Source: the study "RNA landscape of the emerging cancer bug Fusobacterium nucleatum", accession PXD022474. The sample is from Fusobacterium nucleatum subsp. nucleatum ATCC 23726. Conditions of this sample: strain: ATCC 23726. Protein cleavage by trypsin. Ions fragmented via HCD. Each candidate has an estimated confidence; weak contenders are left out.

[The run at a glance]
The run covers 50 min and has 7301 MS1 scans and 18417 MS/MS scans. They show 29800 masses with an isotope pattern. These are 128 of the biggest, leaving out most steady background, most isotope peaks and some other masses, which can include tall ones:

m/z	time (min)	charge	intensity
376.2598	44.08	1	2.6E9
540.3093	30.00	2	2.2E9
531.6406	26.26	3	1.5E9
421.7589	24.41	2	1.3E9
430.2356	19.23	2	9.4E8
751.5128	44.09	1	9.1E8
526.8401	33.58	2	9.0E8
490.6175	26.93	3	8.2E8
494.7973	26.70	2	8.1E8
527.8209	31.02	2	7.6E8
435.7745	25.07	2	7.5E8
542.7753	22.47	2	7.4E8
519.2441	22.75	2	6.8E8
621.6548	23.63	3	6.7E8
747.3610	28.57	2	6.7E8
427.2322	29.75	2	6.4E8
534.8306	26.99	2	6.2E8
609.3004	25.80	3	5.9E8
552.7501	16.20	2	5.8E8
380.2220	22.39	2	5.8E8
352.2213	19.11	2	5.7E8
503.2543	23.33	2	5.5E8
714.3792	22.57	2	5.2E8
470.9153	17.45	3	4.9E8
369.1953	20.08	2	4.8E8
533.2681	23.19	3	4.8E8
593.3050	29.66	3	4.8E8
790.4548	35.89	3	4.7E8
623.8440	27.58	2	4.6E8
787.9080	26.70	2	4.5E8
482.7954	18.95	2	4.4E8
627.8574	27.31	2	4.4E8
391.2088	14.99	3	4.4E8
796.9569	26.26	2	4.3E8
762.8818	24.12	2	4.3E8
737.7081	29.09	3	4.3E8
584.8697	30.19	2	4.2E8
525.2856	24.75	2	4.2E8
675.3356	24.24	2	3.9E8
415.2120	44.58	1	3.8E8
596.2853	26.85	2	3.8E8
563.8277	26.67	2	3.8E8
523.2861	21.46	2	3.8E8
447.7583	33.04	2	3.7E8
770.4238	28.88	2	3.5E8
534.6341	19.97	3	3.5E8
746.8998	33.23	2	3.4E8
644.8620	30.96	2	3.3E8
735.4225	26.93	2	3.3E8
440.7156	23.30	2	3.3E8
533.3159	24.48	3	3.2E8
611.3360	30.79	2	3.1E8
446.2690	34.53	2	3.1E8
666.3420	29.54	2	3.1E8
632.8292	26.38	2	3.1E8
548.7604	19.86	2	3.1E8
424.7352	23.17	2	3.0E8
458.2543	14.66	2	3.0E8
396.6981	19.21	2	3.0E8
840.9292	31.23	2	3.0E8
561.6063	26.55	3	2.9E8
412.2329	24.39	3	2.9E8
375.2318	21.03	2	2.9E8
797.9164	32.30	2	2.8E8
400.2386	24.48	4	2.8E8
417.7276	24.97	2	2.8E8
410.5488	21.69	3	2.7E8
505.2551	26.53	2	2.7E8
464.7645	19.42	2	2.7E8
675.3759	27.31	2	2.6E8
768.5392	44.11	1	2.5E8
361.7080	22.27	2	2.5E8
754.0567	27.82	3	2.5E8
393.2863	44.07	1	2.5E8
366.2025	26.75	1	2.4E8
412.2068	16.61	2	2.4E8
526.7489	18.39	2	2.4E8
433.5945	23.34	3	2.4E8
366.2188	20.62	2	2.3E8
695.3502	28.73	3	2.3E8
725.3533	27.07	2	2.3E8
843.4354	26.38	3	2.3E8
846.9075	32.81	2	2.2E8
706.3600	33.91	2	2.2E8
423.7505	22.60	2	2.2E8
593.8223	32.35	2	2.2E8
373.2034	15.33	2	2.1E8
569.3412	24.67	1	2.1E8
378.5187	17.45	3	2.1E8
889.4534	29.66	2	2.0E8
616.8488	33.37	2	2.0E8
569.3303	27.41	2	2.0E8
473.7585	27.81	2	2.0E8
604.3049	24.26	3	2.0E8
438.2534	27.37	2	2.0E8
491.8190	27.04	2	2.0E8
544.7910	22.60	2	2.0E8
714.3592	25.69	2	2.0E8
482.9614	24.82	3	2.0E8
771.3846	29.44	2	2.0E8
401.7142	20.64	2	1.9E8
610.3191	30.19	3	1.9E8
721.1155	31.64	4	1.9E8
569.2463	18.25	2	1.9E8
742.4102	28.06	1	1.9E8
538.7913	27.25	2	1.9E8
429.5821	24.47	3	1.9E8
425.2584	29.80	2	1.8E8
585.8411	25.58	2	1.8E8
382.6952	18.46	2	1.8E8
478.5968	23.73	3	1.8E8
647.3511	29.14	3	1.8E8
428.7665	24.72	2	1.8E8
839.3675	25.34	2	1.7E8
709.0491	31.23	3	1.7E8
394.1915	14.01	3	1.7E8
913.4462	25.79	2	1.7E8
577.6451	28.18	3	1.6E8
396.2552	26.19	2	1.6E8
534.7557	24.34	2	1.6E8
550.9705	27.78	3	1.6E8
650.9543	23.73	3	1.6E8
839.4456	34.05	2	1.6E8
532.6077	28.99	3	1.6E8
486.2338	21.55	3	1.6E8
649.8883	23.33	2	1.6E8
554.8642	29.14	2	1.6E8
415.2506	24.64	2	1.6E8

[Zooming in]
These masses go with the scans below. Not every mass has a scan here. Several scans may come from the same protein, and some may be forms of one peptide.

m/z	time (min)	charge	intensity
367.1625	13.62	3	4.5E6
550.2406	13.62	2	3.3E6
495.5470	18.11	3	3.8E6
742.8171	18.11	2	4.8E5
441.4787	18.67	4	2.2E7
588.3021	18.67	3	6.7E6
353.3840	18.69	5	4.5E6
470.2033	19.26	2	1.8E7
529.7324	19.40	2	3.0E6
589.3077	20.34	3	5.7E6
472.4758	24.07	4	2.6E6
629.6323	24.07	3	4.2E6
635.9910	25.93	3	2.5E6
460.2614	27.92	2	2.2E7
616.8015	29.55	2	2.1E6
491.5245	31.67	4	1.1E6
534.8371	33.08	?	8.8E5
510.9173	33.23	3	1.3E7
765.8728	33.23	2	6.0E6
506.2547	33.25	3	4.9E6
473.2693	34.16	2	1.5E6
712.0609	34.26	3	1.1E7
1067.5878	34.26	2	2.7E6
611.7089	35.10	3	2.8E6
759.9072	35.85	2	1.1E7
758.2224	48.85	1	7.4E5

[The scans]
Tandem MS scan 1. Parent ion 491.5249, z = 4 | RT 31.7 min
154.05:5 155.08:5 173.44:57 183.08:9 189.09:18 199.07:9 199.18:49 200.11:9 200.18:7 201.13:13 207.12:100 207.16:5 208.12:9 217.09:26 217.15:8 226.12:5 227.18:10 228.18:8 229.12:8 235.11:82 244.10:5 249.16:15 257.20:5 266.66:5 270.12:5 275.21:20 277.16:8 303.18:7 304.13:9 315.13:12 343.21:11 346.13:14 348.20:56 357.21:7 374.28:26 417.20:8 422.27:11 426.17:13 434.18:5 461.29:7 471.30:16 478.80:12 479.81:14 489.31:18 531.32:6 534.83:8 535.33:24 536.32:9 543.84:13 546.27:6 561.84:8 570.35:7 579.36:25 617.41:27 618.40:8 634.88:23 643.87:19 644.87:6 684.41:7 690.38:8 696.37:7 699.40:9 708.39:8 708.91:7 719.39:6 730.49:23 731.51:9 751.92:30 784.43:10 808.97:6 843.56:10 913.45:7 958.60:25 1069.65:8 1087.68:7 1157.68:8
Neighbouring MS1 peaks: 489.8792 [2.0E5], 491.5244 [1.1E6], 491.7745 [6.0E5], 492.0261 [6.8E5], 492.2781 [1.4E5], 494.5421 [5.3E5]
Peak labels:
275.21 y2 +KK
374.28 y3 +V
489.31 y4 +D
617.41 y5 +K
730.49 y6 +L
958.60 y8 +DL
479.81 y8++
543.84 y9++ +Q
1157.68 y10 +A
579.36 y10++
643.87 y11++ +E
708.39 y12++ +E
751.92 y13++ +S
235.11 b2 +AY
348.20 b3 +L
461.29 b4 +I
471.30 y4-H2O
1069.65 y9-NH3
534.83 y9-H2O++
535.33 y9-NH3++
570.35 y10-H2O++
634.88 y11-H2O++
699.40 y12-H2O++
207.12 a2
189.09 internal-SE-CO
199.07 internal-SE-H2O
199.18 internal-LI-CO
200.11 internal-AQ
201.13 internal-IS
217.09 internal-SE
227.18 internal-LI
228.18 internal-VK
229.12 internal-DL
249.16 internal-YL-CO
277.16 internal-YL
315.13 internal-AQD
208.12 a2 isotope
Best candidate: AYLISEEAQDLLKDVKK [near certain]
Source protein: Acyl-CoA dehydrogenase, C-terminal domain protein (acdA, D5REL3)

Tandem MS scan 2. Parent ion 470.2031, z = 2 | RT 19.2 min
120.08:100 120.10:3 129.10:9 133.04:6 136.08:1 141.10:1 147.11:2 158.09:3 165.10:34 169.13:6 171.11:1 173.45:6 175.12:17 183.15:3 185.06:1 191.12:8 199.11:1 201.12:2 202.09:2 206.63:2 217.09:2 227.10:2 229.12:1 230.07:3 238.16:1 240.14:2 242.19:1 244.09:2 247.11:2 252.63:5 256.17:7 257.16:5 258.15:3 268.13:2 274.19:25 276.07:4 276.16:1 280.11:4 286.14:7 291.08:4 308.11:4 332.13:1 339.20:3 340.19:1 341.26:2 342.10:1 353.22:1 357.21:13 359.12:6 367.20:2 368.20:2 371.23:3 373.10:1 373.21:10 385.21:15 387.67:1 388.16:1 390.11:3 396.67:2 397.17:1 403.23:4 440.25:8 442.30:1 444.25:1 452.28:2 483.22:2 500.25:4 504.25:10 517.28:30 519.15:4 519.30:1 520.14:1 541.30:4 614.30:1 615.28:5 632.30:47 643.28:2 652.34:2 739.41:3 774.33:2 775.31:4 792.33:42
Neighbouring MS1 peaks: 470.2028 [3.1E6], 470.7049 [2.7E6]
Peak labels:
175.12 y1 +R
274.19 y2 +V
403.23 y3 +E
517.28 y4 +N
632.30 y5 +D
792.33 y6 +C(cam)
396.67 y6++
308.11 b2 +FC(cam)
158.09 y1-NH3
257.16 y2-NH3
500.25 y4-NH3
614.30 y5-H2O
615.28 y5-NH3
774.33 y6-H2O
775.31 y6-NH3
387.67 y6-H2O++
388.16 y6-NH3++
520.14 b4-NH3
280.11 a2
201.12 internal-EV-CO
229.12 internal-EV
244.09 internal-NE
276.07 internal-C(cam)D
359.12 internal-DNE
390.11 internal-C(cam)DN
519.15 internal-C(cam)DNE
120.08 F immonium
133.04 C(cam) immonium
Best candidate: FC(cam)DNEVR [near certain]
Source protein: Acyl-CoA dehydrogenase, C-terminal domain protein (acdA, D5REL3)
Likely co-fragmented peptide: KEVM(ox)PAPTPAPEK (3+, m/z 470.91): y1 147.11, b3 357.21, y3 373.21, y4 444.25, b4 504.25, y5 541.30, y7 739.41

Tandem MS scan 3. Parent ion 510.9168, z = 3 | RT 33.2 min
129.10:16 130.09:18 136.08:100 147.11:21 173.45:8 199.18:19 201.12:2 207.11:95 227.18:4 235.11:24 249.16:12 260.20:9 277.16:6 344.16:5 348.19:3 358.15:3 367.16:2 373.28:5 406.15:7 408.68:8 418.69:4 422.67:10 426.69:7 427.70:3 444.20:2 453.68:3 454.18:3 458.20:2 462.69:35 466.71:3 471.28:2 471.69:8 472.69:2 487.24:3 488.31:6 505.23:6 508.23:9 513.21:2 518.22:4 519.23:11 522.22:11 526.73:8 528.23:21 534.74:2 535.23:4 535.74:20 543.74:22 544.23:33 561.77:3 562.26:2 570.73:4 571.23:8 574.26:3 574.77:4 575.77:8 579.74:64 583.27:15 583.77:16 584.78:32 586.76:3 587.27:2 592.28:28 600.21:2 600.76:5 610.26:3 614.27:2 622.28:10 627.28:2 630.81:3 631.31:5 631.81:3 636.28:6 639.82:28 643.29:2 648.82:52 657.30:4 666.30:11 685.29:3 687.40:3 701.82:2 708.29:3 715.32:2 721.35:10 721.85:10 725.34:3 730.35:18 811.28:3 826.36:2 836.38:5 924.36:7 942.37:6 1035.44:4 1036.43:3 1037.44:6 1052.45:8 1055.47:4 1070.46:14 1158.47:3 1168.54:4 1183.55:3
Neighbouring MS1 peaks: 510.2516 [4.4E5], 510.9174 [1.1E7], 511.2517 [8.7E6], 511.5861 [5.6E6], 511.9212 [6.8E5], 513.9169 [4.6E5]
Against scan 1, the neutral mass is about 432.34 Da lighter. Recurring here: that scan's b2 and b3. Shifted by that mass, divided by the ion's charge: scan 1's y11++ to 427.70 (y7++ here), y13++ to 535.74 (y9++ here).
Peak labels:
147.11 y1 +K
260.20 y2 +L
373.28 y3 +L
488.31 y4 +D
687.40 y6 +AQ
427.70 y7++ +E(ca)
1070.46 y9 +SE
535.74 y9++
1183.55 y10 +I
592.28 y10++
648.82 y11++ +L
730.35 y12++ +Y
487.24 y12+++
235.11 b2 +AY
348.19 b3 +L
1158.47 b10
129.10 y1-H2O
130.09 y1-NH3
471.28 y4-NH3
836.38 y7-H2O
418.69 y7-H2O++
1052.45 y9-H2O
526.73 y9-H2O++
583.27 y10-H2O++
639.82 y11-H2O++
721.35 y12-H2O++
721.85 y12-NH3++
207.11 a2
199.18 internal-LI-CO
201.12 internal-IS
227.18 internal-LI
249.16 internal-YL-CO
277.16 internal-YL
136.08 Y immonium
583.77 y10-H2O++ isotope
Best candidate: AYLISEEAQDLLK with a calcium ion in place of two protons (+37.947 Da) (unlocalised) [very likely]
Source protein: Acyl-CoA dehydrogenase, C-terminal domain protein (acdA, D5REL3)

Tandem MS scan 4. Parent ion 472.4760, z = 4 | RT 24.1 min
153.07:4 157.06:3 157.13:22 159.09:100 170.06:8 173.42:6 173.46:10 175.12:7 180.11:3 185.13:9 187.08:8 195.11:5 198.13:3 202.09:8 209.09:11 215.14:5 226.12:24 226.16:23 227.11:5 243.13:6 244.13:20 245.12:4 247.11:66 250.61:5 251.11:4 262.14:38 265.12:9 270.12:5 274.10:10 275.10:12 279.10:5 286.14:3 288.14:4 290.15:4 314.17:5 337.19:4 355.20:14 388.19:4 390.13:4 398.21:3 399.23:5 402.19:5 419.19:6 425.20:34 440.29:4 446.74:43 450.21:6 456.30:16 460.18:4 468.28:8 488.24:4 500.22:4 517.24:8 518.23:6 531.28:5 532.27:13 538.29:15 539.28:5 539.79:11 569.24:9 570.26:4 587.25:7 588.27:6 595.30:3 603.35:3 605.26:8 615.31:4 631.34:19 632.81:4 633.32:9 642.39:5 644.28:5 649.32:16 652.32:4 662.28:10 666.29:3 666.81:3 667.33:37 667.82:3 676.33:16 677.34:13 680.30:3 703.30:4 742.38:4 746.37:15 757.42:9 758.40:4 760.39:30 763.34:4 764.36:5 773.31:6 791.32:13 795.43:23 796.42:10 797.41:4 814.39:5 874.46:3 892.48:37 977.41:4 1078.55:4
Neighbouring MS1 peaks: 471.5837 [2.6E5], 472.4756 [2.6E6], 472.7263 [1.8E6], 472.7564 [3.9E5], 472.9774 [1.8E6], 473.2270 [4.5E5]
Peak labels:
262.14 y2 +DK
425.20 y3 +Y
538.29 y4 +I
667.33 y5 +E
795.43 y6 +K
398.21 y6++
892.48 y7 +P
446.74 y7++
1078.55 y8 +W
539.79 y8++
632.81 y10++ +GE
676.33 y11++ +S
532.27 y13+++ +DK
680.30 b6
244.13 y2-H2O
649.32 y5-H2O
874.46 y7-H2O
531.28 y8-NH3++
595.30 y9-H2O++
667.82 y11-NH3++
275.10 b2-H2O
390.13 b3-H2O
518.23 b4-H2O
605.26 b5-H2O
662.28 b6-H2O
791.32 b7-H2O
977.41 b8-H2O
666.29 b11-H2O++
265.12 a2
215.14 internal-EI-CO
226.16 internal-PK
243.13 internal-EI
274.10 internal-SGE
279.10 internal-YD
337.19 internal-PKE-H2O
355.20 internal-PKE
388.19 internal-DKSG
460.18 internal-SGEW
468.28 internal-PKEI
631.34 internal-PKEIY
746.37 internal-PKEIYD
159.09 W immonium
Best candidate: EYDKSGEWPKEIYDK [near certain]
Source protein: Acyl-CoA dehydrogenase, C-terminal domain protein (acdA, D5REL3)

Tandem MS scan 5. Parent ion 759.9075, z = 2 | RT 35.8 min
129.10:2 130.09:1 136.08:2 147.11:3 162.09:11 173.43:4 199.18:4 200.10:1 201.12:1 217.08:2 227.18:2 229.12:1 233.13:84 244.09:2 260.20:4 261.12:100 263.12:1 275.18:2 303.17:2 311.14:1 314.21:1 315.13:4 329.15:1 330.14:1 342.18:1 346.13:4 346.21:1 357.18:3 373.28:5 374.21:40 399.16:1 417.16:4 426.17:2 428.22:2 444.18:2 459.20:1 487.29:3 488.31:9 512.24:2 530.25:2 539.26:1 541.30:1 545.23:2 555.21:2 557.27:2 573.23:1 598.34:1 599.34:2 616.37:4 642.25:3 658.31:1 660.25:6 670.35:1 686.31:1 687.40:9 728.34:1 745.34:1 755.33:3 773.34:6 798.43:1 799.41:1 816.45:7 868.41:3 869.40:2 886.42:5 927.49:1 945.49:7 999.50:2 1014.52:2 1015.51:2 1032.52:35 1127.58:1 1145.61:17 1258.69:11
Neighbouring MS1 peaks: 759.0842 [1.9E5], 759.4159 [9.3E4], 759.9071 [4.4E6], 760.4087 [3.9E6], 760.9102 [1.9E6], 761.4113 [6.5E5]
Relative to scan 3, this peptide measures about 11.93 Da lighter. The peaks in common include scan 3's y1, y2, y3, y4 and y6.
Peak labels:
147.11 y1 +K
260.20 y2 +L
373.28 y3 +L
488.31 y4 +D
616.37 y5 +Q
687.40 y6 +A
816.45 y7 +E
945.49 y8 +E
1032.52 y9 +S
1145.61 y10 +I
1258.69 y11 +L
261.12 b2 +(+26)-AY
374.21 b3 +L
487.29 b4 +I
129.10 y1-H2O
130.09 y1-NH3
599.34 y5-NH3
798.43 y7-H2O
927.49 y8-H2O
1014.52 y9-H2O
233.13 a2
346.21 a3
199.18 internal-LI-CO
200.10 internal-AQ
201.12 internal-IS
217.08 internal-SE
227.18 internal-LI
229.12 internal-DL
244.09 internal-QD
311.14 internal-EAQ-H2O
314.21 internal-LIS
315.13 internal-AQD
329.15 internal-EAQ
346.13 internal-SEE
357.18 internal-QDL
417.16 internal-SEEA
428.22 internal-AQDL
444.18 internal-EAQD
136.08 Y immonium
1015.51 y9-H2O isotope
Best candidate: (+26)-AYLISEEAQDLLK [very likely]
Source protein: Acyl-CoA dehydrogenase, C-terminal domain protein (acdA, D5REL3)

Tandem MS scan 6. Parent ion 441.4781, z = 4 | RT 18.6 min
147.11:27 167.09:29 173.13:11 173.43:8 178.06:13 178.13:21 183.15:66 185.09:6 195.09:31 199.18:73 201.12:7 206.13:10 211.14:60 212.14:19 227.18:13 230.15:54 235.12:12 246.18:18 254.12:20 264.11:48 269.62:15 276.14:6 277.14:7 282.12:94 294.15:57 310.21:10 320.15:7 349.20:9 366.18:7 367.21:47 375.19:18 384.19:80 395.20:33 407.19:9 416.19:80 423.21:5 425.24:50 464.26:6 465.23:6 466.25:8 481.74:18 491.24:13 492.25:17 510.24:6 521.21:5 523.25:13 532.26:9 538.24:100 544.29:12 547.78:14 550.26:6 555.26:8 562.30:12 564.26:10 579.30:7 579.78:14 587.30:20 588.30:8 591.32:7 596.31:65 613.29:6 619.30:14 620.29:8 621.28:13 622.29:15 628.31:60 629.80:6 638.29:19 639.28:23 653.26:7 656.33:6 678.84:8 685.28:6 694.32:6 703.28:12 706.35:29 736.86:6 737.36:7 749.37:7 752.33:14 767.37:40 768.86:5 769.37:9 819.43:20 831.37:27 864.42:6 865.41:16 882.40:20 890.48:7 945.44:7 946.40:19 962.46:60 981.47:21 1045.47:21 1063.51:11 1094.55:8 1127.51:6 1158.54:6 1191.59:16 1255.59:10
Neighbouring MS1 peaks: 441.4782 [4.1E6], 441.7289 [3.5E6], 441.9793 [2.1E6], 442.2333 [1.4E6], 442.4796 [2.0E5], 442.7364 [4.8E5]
Peak labels:
147.11 y1 +K
294.15 y2 +M(ox)
694.32 y5 +RED
831.37 y6 +H
416.19 y6++
946.40 y7 +D
1045.47 y8 +V
523.25 y8++
1158.54 y9 +L
579.78 y9++
1255.59 y10 +P
628.31 y10++
768.86 y13++ +SGH
227.18 b2 +IL
230.15 y2-CH4SO
276.14 y2-H2O
767.37 y6-CH4SO
384.19 y6-CH4SO++
407.19 y6-H2O++
981.47 y8-CH4SO
491.24 y8-CH4SO++
1094.55 y9-CH4SO
547.78 y9-CH4SO++
596.31 y10-CH4SO++
619.30 y10-H2O++
199.18 a2
588.30 precursor+++
264.11 internal-SGH-H2O
282.12 internal-SGH
310.21 internal-PLV
395.20 internal-LSGH
423.21 internal-HRE
425.24 internal-PLVD
538.24 internal-DHRE
562.30 internal-PLVDH
Best candidate: ILSGHPLVDHREDM(ox)K [near certain]
Source protein: UDP-3-O-acylglucosamine N-acyltransferase (lpxD, Q8R6D9)

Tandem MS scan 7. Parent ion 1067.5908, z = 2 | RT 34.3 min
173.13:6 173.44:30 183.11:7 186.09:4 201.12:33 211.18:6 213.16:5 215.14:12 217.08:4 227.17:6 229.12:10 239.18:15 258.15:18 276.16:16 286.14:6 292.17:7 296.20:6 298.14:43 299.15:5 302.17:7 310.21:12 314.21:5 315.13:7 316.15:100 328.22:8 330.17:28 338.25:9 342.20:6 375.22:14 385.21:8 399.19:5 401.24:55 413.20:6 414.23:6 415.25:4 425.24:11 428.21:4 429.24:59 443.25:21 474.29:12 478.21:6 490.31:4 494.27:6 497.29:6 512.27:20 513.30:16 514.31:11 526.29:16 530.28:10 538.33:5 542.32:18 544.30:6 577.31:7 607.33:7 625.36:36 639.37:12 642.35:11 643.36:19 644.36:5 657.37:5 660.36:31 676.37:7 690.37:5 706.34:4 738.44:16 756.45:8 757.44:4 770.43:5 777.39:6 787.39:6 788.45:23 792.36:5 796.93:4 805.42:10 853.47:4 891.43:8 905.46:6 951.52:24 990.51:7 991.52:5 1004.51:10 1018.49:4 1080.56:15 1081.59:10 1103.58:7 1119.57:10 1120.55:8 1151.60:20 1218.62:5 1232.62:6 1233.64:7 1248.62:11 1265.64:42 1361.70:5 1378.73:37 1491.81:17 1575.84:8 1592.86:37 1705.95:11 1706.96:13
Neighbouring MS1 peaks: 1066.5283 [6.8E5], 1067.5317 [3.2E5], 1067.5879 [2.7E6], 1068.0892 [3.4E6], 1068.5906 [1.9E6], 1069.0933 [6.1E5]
Peak labels:
276.16 y2 +EK
375.22 y3 +V
474.29 y4 +V
660.36 y6 +GE
788.45 y7 +K
951.52 y8 +Y
1080.56 y9 +E
1151.60 y10 +A
1265.64 y11 +N
1378.73 y12 +L
1491.81 y13 +L
1592.86 y14 +T
796.93 y14++
1705.95 y15 +I
853.47 y15++
201.12 b2 +VT
316.15 b3 +D
429.24 b4 +I
542.32 b5 +I
643.36 b6 +T
756.45 b7 +L
258.15 y2-H2O
642.35 y6-H2O
1248.62 y11-NH3
1361.70 y12-NH3
1575.84 y14-NH3
183.11 b2-H2O
298.14 b3-H2O
625.36 b6-H2O
738.44 b7-H2O
173.13 a2
401.24 a4
186.09 internal-NA
215.14 internal-IT
217.08 internal-TD
227.17 internal-II
229.12 internal-DI
286.14 internal-GEV
292.17 internal-YK
310.21 internal-IIT-H2O
315.13 internal-NAE
328.22 internal-IIT
330.17 internal-TDI
342.20 internal-DII
385.21 internal-GEVV
414.23 internal-KGEV
443.25 internal-TDII
1706.96 y15 isotope
Best candidate: VTDIITLLNAEYKGEVVEK [near certain]
Source protein: UDP-3-O-acylglucosamine N-acyltransferase (lpxD, Q8R6D9)

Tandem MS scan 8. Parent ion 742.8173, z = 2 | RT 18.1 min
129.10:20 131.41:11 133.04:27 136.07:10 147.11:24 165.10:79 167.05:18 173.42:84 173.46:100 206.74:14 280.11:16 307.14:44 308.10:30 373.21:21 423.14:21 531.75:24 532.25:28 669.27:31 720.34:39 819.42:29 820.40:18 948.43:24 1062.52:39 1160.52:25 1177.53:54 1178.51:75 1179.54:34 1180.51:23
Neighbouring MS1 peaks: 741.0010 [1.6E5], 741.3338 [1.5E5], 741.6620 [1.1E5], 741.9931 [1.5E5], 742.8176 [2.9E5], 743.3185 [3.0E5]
Against scan 2, the neutral mass is about 545.23 Da heavier. Shared peaks include scan 2's b2. Shifted by that mass, divided by the ion's charge: scan 2's y1 to 720.34 (y5 here), y2 to 819.42 (y6 here), y4 to 1062.52 (y8 here), y5 to 1177.53 (y9 here), y6++ to 669.27 (y10++ here).
Peak labels:
147.11 y1 +K
307.14 y2 +C(cam)
720.34 y5 +REQ
819.42 y6 +V
1062.52 y8 +NE
531.75 y8++
1177.53 y9 +D
669.27 y10++ +C(cam)
308.10 b2 +FC(cam)
423.14 b3 +D
1178.51 b9
129.10 y1-H2O
1160.52 y9-NH3
280.11 a2
133.04 C(cam) immonium
532.25 y8++ isotope
Best candidate: FC(cam)DNEVREQC(cam)K [near certain]
Source protein: Acyl-CoA dehydrogenase, C-terminal domain protein (acdA, D5REL3)

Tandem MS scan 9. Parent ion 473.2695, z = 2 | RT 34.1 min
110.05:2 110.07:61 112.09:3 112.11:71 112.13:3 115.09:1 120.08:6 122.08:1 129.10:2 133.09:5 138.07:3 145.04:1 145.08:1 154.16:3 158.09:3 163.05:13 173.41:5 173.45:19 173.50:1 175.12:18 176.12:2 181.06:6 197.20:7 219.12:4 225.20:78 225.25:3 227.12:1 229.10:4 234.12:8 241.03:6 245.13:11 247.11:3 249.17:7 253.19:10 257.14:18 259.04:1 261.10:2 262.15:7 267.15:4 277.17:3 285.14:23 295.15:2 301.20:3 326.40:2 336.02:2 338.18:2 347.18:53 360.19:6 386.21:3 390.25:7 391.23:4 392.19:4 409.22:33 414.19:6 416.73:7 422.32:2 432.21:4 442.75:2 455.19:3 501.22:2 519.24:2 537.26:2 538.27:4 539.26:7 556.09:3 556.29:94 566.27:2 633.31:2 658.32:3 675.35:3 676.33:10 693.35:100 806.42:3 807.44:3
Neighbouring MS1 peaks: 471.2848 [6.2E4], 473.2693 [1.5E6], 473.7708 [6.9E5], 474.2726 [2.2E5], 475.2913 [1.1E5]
Peak labels:
175.12 y1 +R
262.15 y2 +S
409.22 y3 +F
556.29 y4 +F
693.35 y5 +H
347.18 y5++
253.19 b2 +(+26)-LL
390.25 b3 +H
158.09 y1-NH3
245.13 y2-NH3
392.19 y3-NH3
538.27 y4-H2O
539.26 y4-NH3
675.35 y5-H2O
676.33 y5-NH3
338.18 y5-H2O++
112.11 a1
225.20 a2
257.14 internal-HF-CO
267.15 internal-FF-CO
285.14 internal-HF
295.15 internal-FF
519.24 internal-HFFS
110.07 H immonium
112.09 R-NH3 immonium
120.08 F immonium
Best candidate: (+26)-LLHFFSR [very likely]
Source protein: UDP-3-O-acylglucosamine N-acyltransferase (lpxD, Q8R6D9)

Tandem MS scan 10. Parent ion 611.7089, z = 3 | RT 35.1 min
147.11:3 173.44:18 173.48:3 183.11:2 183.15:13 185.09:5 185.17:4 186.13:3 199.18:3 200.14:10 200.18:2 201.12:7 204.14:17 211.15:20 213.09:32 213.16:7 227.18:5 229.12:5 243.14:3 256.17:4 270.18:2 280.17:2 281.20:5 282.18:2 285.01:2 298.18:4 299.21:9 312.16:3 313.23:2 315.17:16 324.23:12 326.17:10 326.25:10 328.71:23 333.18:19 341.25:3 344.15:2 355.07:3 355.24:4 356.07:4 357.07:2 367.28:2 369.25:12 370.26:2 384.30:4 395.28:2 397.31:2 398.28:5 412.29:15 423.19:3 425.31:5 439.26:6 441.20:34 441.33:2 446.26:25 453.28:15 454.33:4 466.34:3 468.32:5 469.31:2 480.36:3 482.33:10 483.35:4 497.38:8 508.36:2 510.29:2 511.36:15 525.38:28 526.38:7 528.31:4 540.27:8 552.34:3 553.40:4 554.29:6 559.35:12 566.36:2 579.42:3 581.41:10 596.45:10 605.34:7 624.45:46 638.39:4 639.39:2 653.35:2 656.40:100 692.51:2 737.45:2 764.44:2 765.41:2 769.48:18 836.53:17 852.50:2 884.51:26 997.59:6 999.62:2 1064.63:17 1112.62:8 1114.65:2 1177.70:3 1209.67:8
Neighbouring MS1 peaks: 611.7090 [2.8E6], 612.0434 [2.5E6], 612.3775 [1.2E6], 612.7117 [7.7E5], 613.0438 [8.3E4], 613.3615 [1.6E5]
Peak labels:
147.11 y1 +K
204.14 y2 +G
333.18 y3 +E
446.26 y4 +I
559.35 y5 +L
656.40 y6 +P
328.71 y6++
769.48 y7 +L
884.51 y8 +D
997.59 y9 +I
1112.62 y10 +D
1209.67 y11 +P
605.34 y11++
200.14 b2 +AK
299.21 b3 +V
412.29 b4 +I
525.38 b5 +I
624.45 b6 +V
836.53 b8 +PD
1064.63 b10 +ID
186.13 y2-H2O
315.17 y3-H2O
638.39 y6-H2O
183.11 b2-NH3
281.20 b3-H2O
282.18 b3-NH3
384.30 a4
497.38 a5
596.45 a6
183.15 internal-LP-CO
185.09 internal-PD-CO
185.17 internal-VI-CO
199.18 internal-II-CO
201.12 internal-DI-CO
211.15 internal-LP
213.09 internal-PD
213.16 internal-VI
227.18 internal-II
229.12 internal-DI
243.14 internal-IE
312.16 internal-VPD
324.23 internal-LPL
326.17 internal-PDI
341.25 internal-KVI
439.26 internal-IDLP
441.20 internal-PDID
453.28 internal-PLIE
510.29 internal-PLIEG
554.29 internal-PDIDL
Best candidate: AKVIIVPDIDLPLIEGK [near certain]
Source protein: UDP-3-O-acylglucosamine N-acyltransferase (lpxD, Q8R6D9)

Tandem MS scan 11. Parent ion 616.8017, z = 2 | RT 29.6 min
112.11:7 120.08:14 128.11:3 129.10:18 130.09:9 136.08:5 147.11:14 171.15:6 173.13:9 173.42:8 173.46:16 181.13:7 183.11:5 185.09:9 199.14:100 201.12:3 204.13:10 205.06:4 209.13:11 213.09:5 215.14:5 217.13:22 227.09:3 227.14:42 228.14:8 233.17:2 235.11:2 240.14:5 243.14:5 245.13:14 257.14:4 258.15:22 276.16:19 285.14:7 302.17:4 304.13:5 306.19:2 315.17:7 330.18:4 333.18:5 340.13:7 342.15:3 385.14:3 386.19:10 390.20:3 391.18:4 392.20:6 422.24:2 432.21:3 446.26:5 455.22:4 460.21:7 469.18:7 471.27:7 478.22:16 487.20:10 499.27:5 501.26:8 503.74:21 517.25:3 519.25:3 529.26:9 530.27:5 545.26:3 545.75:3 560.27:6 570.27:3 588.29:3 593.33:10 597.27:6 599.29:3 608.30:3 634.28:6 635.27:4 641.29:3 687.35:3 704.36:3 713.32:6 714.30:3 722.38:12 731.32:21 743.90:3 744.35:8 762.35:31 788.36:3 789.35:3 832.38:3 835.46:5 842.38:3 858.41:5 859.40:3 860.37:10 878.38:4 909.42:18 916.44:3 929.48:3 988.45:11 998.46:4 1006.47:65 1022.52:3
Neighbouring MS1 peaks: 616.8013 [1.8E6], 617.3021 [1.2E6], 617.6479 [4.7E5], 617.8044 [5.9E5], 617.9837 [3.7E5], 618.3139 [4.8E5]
Peak labels:
147.11 y1 +K
276.16 y2 +E
391.18 y3 +D
478.22 y4 +S
762.35 y6 +FH
909.42 y7 +F
1006.47 y8 +P
503.74 y8++
227.14 b2 +(+26)-LS
471.27 b4 +PF
129.10 y1-H2O
130.09 y1-NH3
258.15 y2-H2O
460.21 y4-H2O
597.27 y5-H2O
988.45 y8-H2O
209.13 b2-H2O
306.19 b3-H2O
112.11 a1
199.14 a2
185.09 internal-SP
217.13 internal-PF-CO
245.13 internal-PF
285.14 internal-FH
340.13 internal-HSD
392.20 internal-PFF
432.21 internal-FFH
487.20 internal-FHSD
529.26 internal-PFFH
731.32 internal-PFFHSD
120.08 F immonium
Best candidate: (+26)-LSPFFHSDEK [likely]
Source protein: UDP-3-O-acylglucosamine N-acyltransferase (lpxD, Q8R6D9), if the peptide is right

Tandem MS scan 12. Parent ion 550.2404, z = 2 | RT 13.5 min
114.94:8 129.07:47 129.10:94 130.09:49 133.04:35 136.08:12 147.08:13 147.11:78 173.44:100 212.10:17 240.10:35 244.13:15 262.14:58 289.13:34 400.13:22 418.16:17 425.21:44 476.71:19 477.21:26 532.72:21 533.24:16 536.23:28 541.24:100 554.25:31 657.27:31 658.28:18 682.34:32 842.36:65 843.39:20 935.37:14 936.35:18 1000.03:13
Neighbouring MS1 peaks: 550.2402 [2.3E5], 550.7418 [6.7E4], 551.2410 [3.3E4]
Peak labels:
147.11 y1 +K
262.14 y2 +D
425.21 y3 +Y
554.25 y4 +E
682.34 y5 +K
842.36 y6 +C(cam)
129.10 y1-H2O
130.09 y1-NH3
244.13 y2-H2O
536.23 y4-H2O
476.71 y7-H2O++
477.21 y7-NH3++
240.10 b2-H2O
400.13 b3-H2O
657.27 b5-H2O
935.37 b7-H2O
936.35 b7-NH3
541.24 precursor-H2O++
289.13 internal-C(cam)K
133.04 C(cam) immonium
136.08 Y immonium
Best candidate: EQC(cam)KEYDK [near certain]
Source protein: Acyl-CoA dehydrogenase, C-terminal domain protein (acdA, D5REL3)

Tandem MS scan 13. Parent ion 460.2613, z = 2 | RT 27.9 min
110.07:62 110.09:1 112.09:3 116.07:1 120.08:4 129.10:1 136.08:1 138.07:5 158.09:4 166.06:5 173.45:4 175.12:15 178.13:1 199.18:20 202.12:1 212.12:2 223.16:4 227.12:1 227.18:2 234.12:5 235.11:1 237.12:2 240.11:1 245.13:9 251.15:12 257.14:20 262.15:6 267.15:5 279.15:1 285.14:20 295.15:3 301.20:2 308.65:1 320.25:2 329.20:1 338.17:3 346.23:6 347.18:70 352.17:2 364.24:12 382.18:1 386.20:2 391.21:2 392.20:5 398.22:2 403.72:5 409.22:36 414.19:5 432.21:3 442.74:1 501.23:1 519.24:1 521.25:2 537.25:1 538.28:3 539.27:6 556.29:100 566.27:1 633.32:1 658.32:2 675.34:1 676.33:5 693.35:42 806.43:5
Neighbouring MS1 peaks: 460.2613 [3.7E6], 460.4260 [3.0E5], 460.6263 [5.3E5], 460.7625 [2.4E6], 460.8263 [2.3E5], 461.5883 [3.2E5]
Against scan 9, this peptide measures about 26.02 Da lighter. Shared peaks include scan 9's y1, y2, y3, y4, y5 and y5++. Shifted by that mass: scan 9's b2 to 227.18, b3 to 364.24.
Peak labels:
175.12 y1 +R
262.15 y2 +S
409.22 y3 +F
556.29 y4 +F
693.35 y5 +H
347.18 y5++
806.43 y6 +L
403.72 y6++
227.18 b2 +LL
364.24 b3 +H
158.09 y1-NH3
245.13 y2-NH3
391.21 y3-H2O
392.20 y3-NH3
538.28 y4-H2O
539.27 y4-NH3
675.34 y5-H2O
676.33 y5-NH3
338.17 y5-H2O++
346.23 b3-H2O
199.18 a2
223.16 internal-LH-CO
251.15 internal-LH
257.14 internal-HF-CO
267.15 internal-FF-CO
285.14 internal-HF
295.15 internal-FF
398.22 internal-LHF
432.21 internal-HFF
110.07 H immonium
112.09 R-NH3 immonium
120.08 F immonium
Best candidate: LLHFFSR [near certain]
Source protein: UDP-3-O-acylglucosamine N-acyltransferase (lpxD, Q8R6D9)

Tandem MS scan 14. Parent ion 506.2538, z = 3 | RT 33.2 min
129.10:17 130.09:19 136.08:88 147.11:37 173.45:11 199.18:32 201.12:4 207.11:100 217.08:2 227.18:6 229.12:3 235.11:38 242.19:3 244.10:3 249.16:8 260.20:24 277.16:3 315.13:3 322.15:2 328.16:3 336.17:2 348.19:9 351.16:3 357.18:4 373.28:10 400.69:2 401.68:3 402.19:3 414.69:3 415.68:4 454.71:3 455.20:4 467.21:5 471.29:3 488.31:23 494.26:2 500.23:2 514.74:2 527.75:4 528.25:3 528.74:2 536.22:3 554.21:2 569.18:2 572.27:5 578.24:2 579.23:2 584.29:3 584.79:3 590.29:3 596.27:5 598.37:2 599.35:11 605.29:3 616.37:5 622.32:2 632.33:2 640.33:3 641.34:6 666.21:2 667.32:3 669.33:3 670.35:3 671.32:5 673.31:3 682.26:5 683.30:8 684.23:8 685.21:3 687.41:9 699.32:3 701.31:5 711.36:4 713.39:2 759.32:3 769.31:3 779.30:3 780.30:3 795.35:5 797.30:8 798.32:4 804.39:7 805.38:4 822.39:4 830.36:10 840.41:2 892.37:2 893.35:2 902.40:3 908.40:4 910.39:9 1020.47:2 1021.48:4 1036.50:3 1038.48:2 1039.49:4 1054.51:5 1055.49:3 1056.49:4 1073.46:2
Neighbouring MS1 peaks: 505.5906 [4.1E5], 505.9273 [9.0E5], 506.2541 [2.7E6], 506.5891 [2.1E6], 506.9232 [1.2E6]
Relative to scan 5, this peptide measures about 2.06 Da lighter. The peaks in common include scan 5's y1, y2, y3, y4, y5 and y6.
Peak labels:
147.11 y1 +K
260.20 y2 +L
373.28 y3 +L
488.31 y4 +D
616.37 y5 +Q
687.41 y6 +A
840.41 y7 +E(al)
1056.49 y9 +SE
528.74 y9++
235.11 b2 +AY
348.19 b3 +L
830.36 b7
129.10 y1-H2O
130.09 y1-NH3
242.19 y2-H2O
471.29 y4-NH3
598.37 y5-H2O
599.35 y5-NH3
822.39 y7-H2O
1038.48 y9-H2O
207.11 a2
199.18 internal-LI-CO
201.12 internal-IS
217.08 internal-SE
227.18 internal-LI
229.12 internal-DL
244.10 internal-QD
249.16 internal-YL-CO
277.16 internal-YL
315.13 internal-AQD
357.18 internal-QDL
136.08 Y immonium
Best candidate: AYLISEEAQDLLK with an aluminium ion in place of three protons (+23.958 Da); the site is not settled [very likely]
Source protein: Acyl-CoA dehydrogenase, C-terminal domain protein (acdA, D5REL3)

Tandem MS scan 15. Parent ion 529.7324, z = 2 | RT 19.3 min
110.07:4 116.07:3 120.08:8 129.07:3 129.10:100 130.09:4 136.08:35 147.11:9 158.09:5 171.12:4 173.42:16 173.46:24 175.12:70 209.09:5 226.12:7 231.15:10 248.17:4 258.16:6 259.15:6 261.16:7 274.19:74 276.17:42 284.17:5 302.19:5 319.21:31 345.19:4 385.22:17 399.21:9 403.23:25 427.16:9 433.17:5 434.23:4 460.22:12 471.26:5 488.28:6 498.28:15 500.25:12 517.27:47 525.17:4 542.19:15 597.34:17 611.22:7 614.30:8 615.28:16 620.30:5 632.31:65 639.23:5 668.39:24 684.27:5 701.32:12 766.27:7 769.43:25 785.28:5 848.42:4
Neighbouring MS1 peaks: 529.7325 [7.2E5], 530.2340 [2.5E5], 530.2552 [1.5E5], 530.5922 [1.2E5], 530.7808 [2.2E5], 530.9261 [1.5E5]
Against scan 2, this peptide measures about 119.06 Da heavier. The peaks in common include scan 2's y1, y2, y3, y4 and y5. Shifted by that mass: scan 2's b2 to 427.16 (b3 here).
Peak labels:
175.12 y1 +R
274.19 y2 +V
403.23 y3 +E
517.27 y4 +N
632.31 y5 +D
276.17 b2 +KF
427.16 b3 +C(triox)
542.19 b4 +D
785.28 b6 +NE
158.09 y1-NH3
385.22 y3-H2O
500.25 y4-NH3
614.30 y5-H2O
615.28 y5-NH3
766.27 y6-NH3
258.16 b2-H2O
259.15 b2-NH3
525.17 b4-NH3
248.17 a2
120.08 F immonium
Best candidate: KFC(triox)DNEVR [very likely]
Source protein: Acyl-CoA dehydrogenase, C-terminal domain protein (acdA, D5REL3)

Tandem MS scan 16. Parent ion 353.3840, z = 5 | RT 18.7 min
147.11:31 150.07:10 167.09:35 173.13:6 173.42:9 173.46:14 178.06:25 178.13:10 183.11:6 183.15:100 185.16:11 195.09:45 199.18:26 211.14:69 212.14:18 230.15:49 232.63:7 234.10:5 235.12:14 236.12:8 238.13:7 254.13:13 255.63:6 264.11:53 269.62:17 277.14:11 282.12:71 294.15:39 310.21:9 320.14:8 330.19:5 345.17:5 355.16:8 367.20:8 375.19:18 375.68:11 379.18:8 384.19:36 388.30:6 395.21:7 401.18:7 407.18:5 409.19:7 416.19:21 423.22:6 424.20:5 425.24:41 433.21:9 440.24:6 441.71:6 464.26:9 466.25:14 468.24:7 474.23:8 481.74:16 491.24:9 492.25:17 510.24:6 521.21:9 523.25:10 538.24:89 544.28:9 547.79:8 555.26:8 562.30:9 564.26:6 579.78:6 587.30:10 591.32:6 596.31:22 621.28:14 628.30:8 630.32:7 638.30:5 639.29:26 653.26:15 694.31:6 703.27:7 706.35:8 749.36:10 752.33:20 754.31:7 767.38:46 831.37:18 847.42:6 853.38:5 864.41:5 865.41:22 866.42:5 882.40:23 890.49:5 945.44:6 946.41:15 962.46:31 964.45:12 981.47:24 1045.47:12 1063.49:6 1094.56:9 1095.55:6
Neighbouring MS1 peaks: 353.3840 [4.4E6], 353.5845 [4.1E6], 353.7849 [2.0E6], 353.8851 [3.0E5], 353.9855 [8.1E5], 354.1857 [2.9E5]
The same neutral mass as scan 6, in a different charge state and at about the same time. Shared peaks include that scan's y5, y6, y6++, y7, y8, y8++, y9++ and y10++.
Peak labels:
147.11 y1 +K
294.15 y2 +M(ox)
694.31 y5 +RED
831.37 y6 +H
416.19 y6++
946.41 y7 +D
1045.47 y8 +V
523.25 y8++
579.78 y9++ +L
628.30 y10++ +P
230.15 y2-CH4SO
630.32 y5-CH4SO
767.38 y6-CH4SO
384.19 y6-CH4SO++
407.18 y6-H2O++
882.40 y7-CH4SO
981.47 y8-CH4SO
491.24 y8-CH4SO++
1094.56 y9-CH4SO
596.31 y10-CH4SO++
199.18 a2
Best candidate: ILSGHPLVDHREDM(ox)K [very likely]
Source protein: UDP-3-O-acylglucosamine N-acyltransferase (lpxD, Q8R6D9)

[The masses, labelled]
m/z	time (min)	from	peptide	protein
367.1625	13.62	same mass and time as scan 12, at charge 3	EQC(cam)KEYDK	acdA
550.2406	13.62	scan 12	EQC(cam)KEYDK	acdA
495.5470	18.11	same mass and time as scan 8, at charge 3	FC(cam)DNEVREQC(cam)K	acdA
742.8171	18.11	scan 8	FC(cam)DNEVREQC(cam)K	acdA
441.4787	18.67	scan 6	ILSGHPLVDHREDM(ox)K	lpxD
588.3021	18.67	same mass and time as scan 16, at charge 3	ILSGHPLVDHREDM(ox)K	lpxD
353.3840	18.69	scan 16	ILSGHPLVDHREDM(ox)K	lpxD
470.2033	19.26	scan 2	FC(cam)DNEVR	acdA
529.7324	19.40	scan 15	KFC(triox)DNEVR	acdA
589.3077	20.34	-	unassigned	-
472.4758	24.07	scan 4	EYDKSGEWPKEIYDK	acdA
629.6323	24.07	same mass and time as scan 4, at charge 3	EYDKSGEWPKEIYDK	acdA
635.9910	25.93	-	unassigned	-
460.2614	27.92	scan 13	LLHFFSR	lpxD
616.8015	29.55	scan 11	(+26)-LSPFFHSDEK (uncertain)	lpxD, if the peptide is right
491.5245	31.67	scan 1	AYLISEEAQDLLKDVKK	acdA
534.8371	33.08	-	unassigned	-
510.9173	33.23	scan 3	AYLISEEAQDLLK with a calcium ion in place of two protons (+37.947 Da); the site is not settled	acdA
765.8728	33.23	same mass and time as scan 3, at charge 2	AYLISEEAQDLLK plus a calcium ion in place of two protons (+37.947 Da), site not determined	acdA
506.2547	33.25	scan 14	AYLISEEAQDLLK, carrying an aluminium ion in place of three protons (+23.958 Da) at an undetermined site	acdA
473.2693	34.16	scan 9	(+26)-LLHFFSR	lpxD
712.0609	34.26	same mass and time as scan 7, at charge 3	VTDIITLLNAEYKGEVVEK	lpxD
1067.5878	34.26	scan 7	VTDIITLLNAEYKGEVVEK	lpxD
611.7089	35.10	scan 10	AKVIIVPDIDLPLIEGK	lpxD
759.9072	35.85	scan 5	(+26)-AYLISEEAQDLLK	acdA
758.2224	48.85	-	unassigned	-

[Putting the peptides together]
- Scans 1, 2, 3, 4, 5, 8, 12, 14 and 15: 7 peptides of Acyl-CoA dehydrogenase, C-terminal domain protein (acdA, D5REL3). These scans cover residues 2-44 of its 378 residues.
- Scans 6, 7, 9, 10, 13 and 16: 4 peptides of UDP-3-O-acylglucosamine N-acyltransferase (lpxD, Q8R6D9). These scans cover residues 5-23, 55-71, 87-93 and 296-310 of its 332 residues. Scan 11 may belong here too.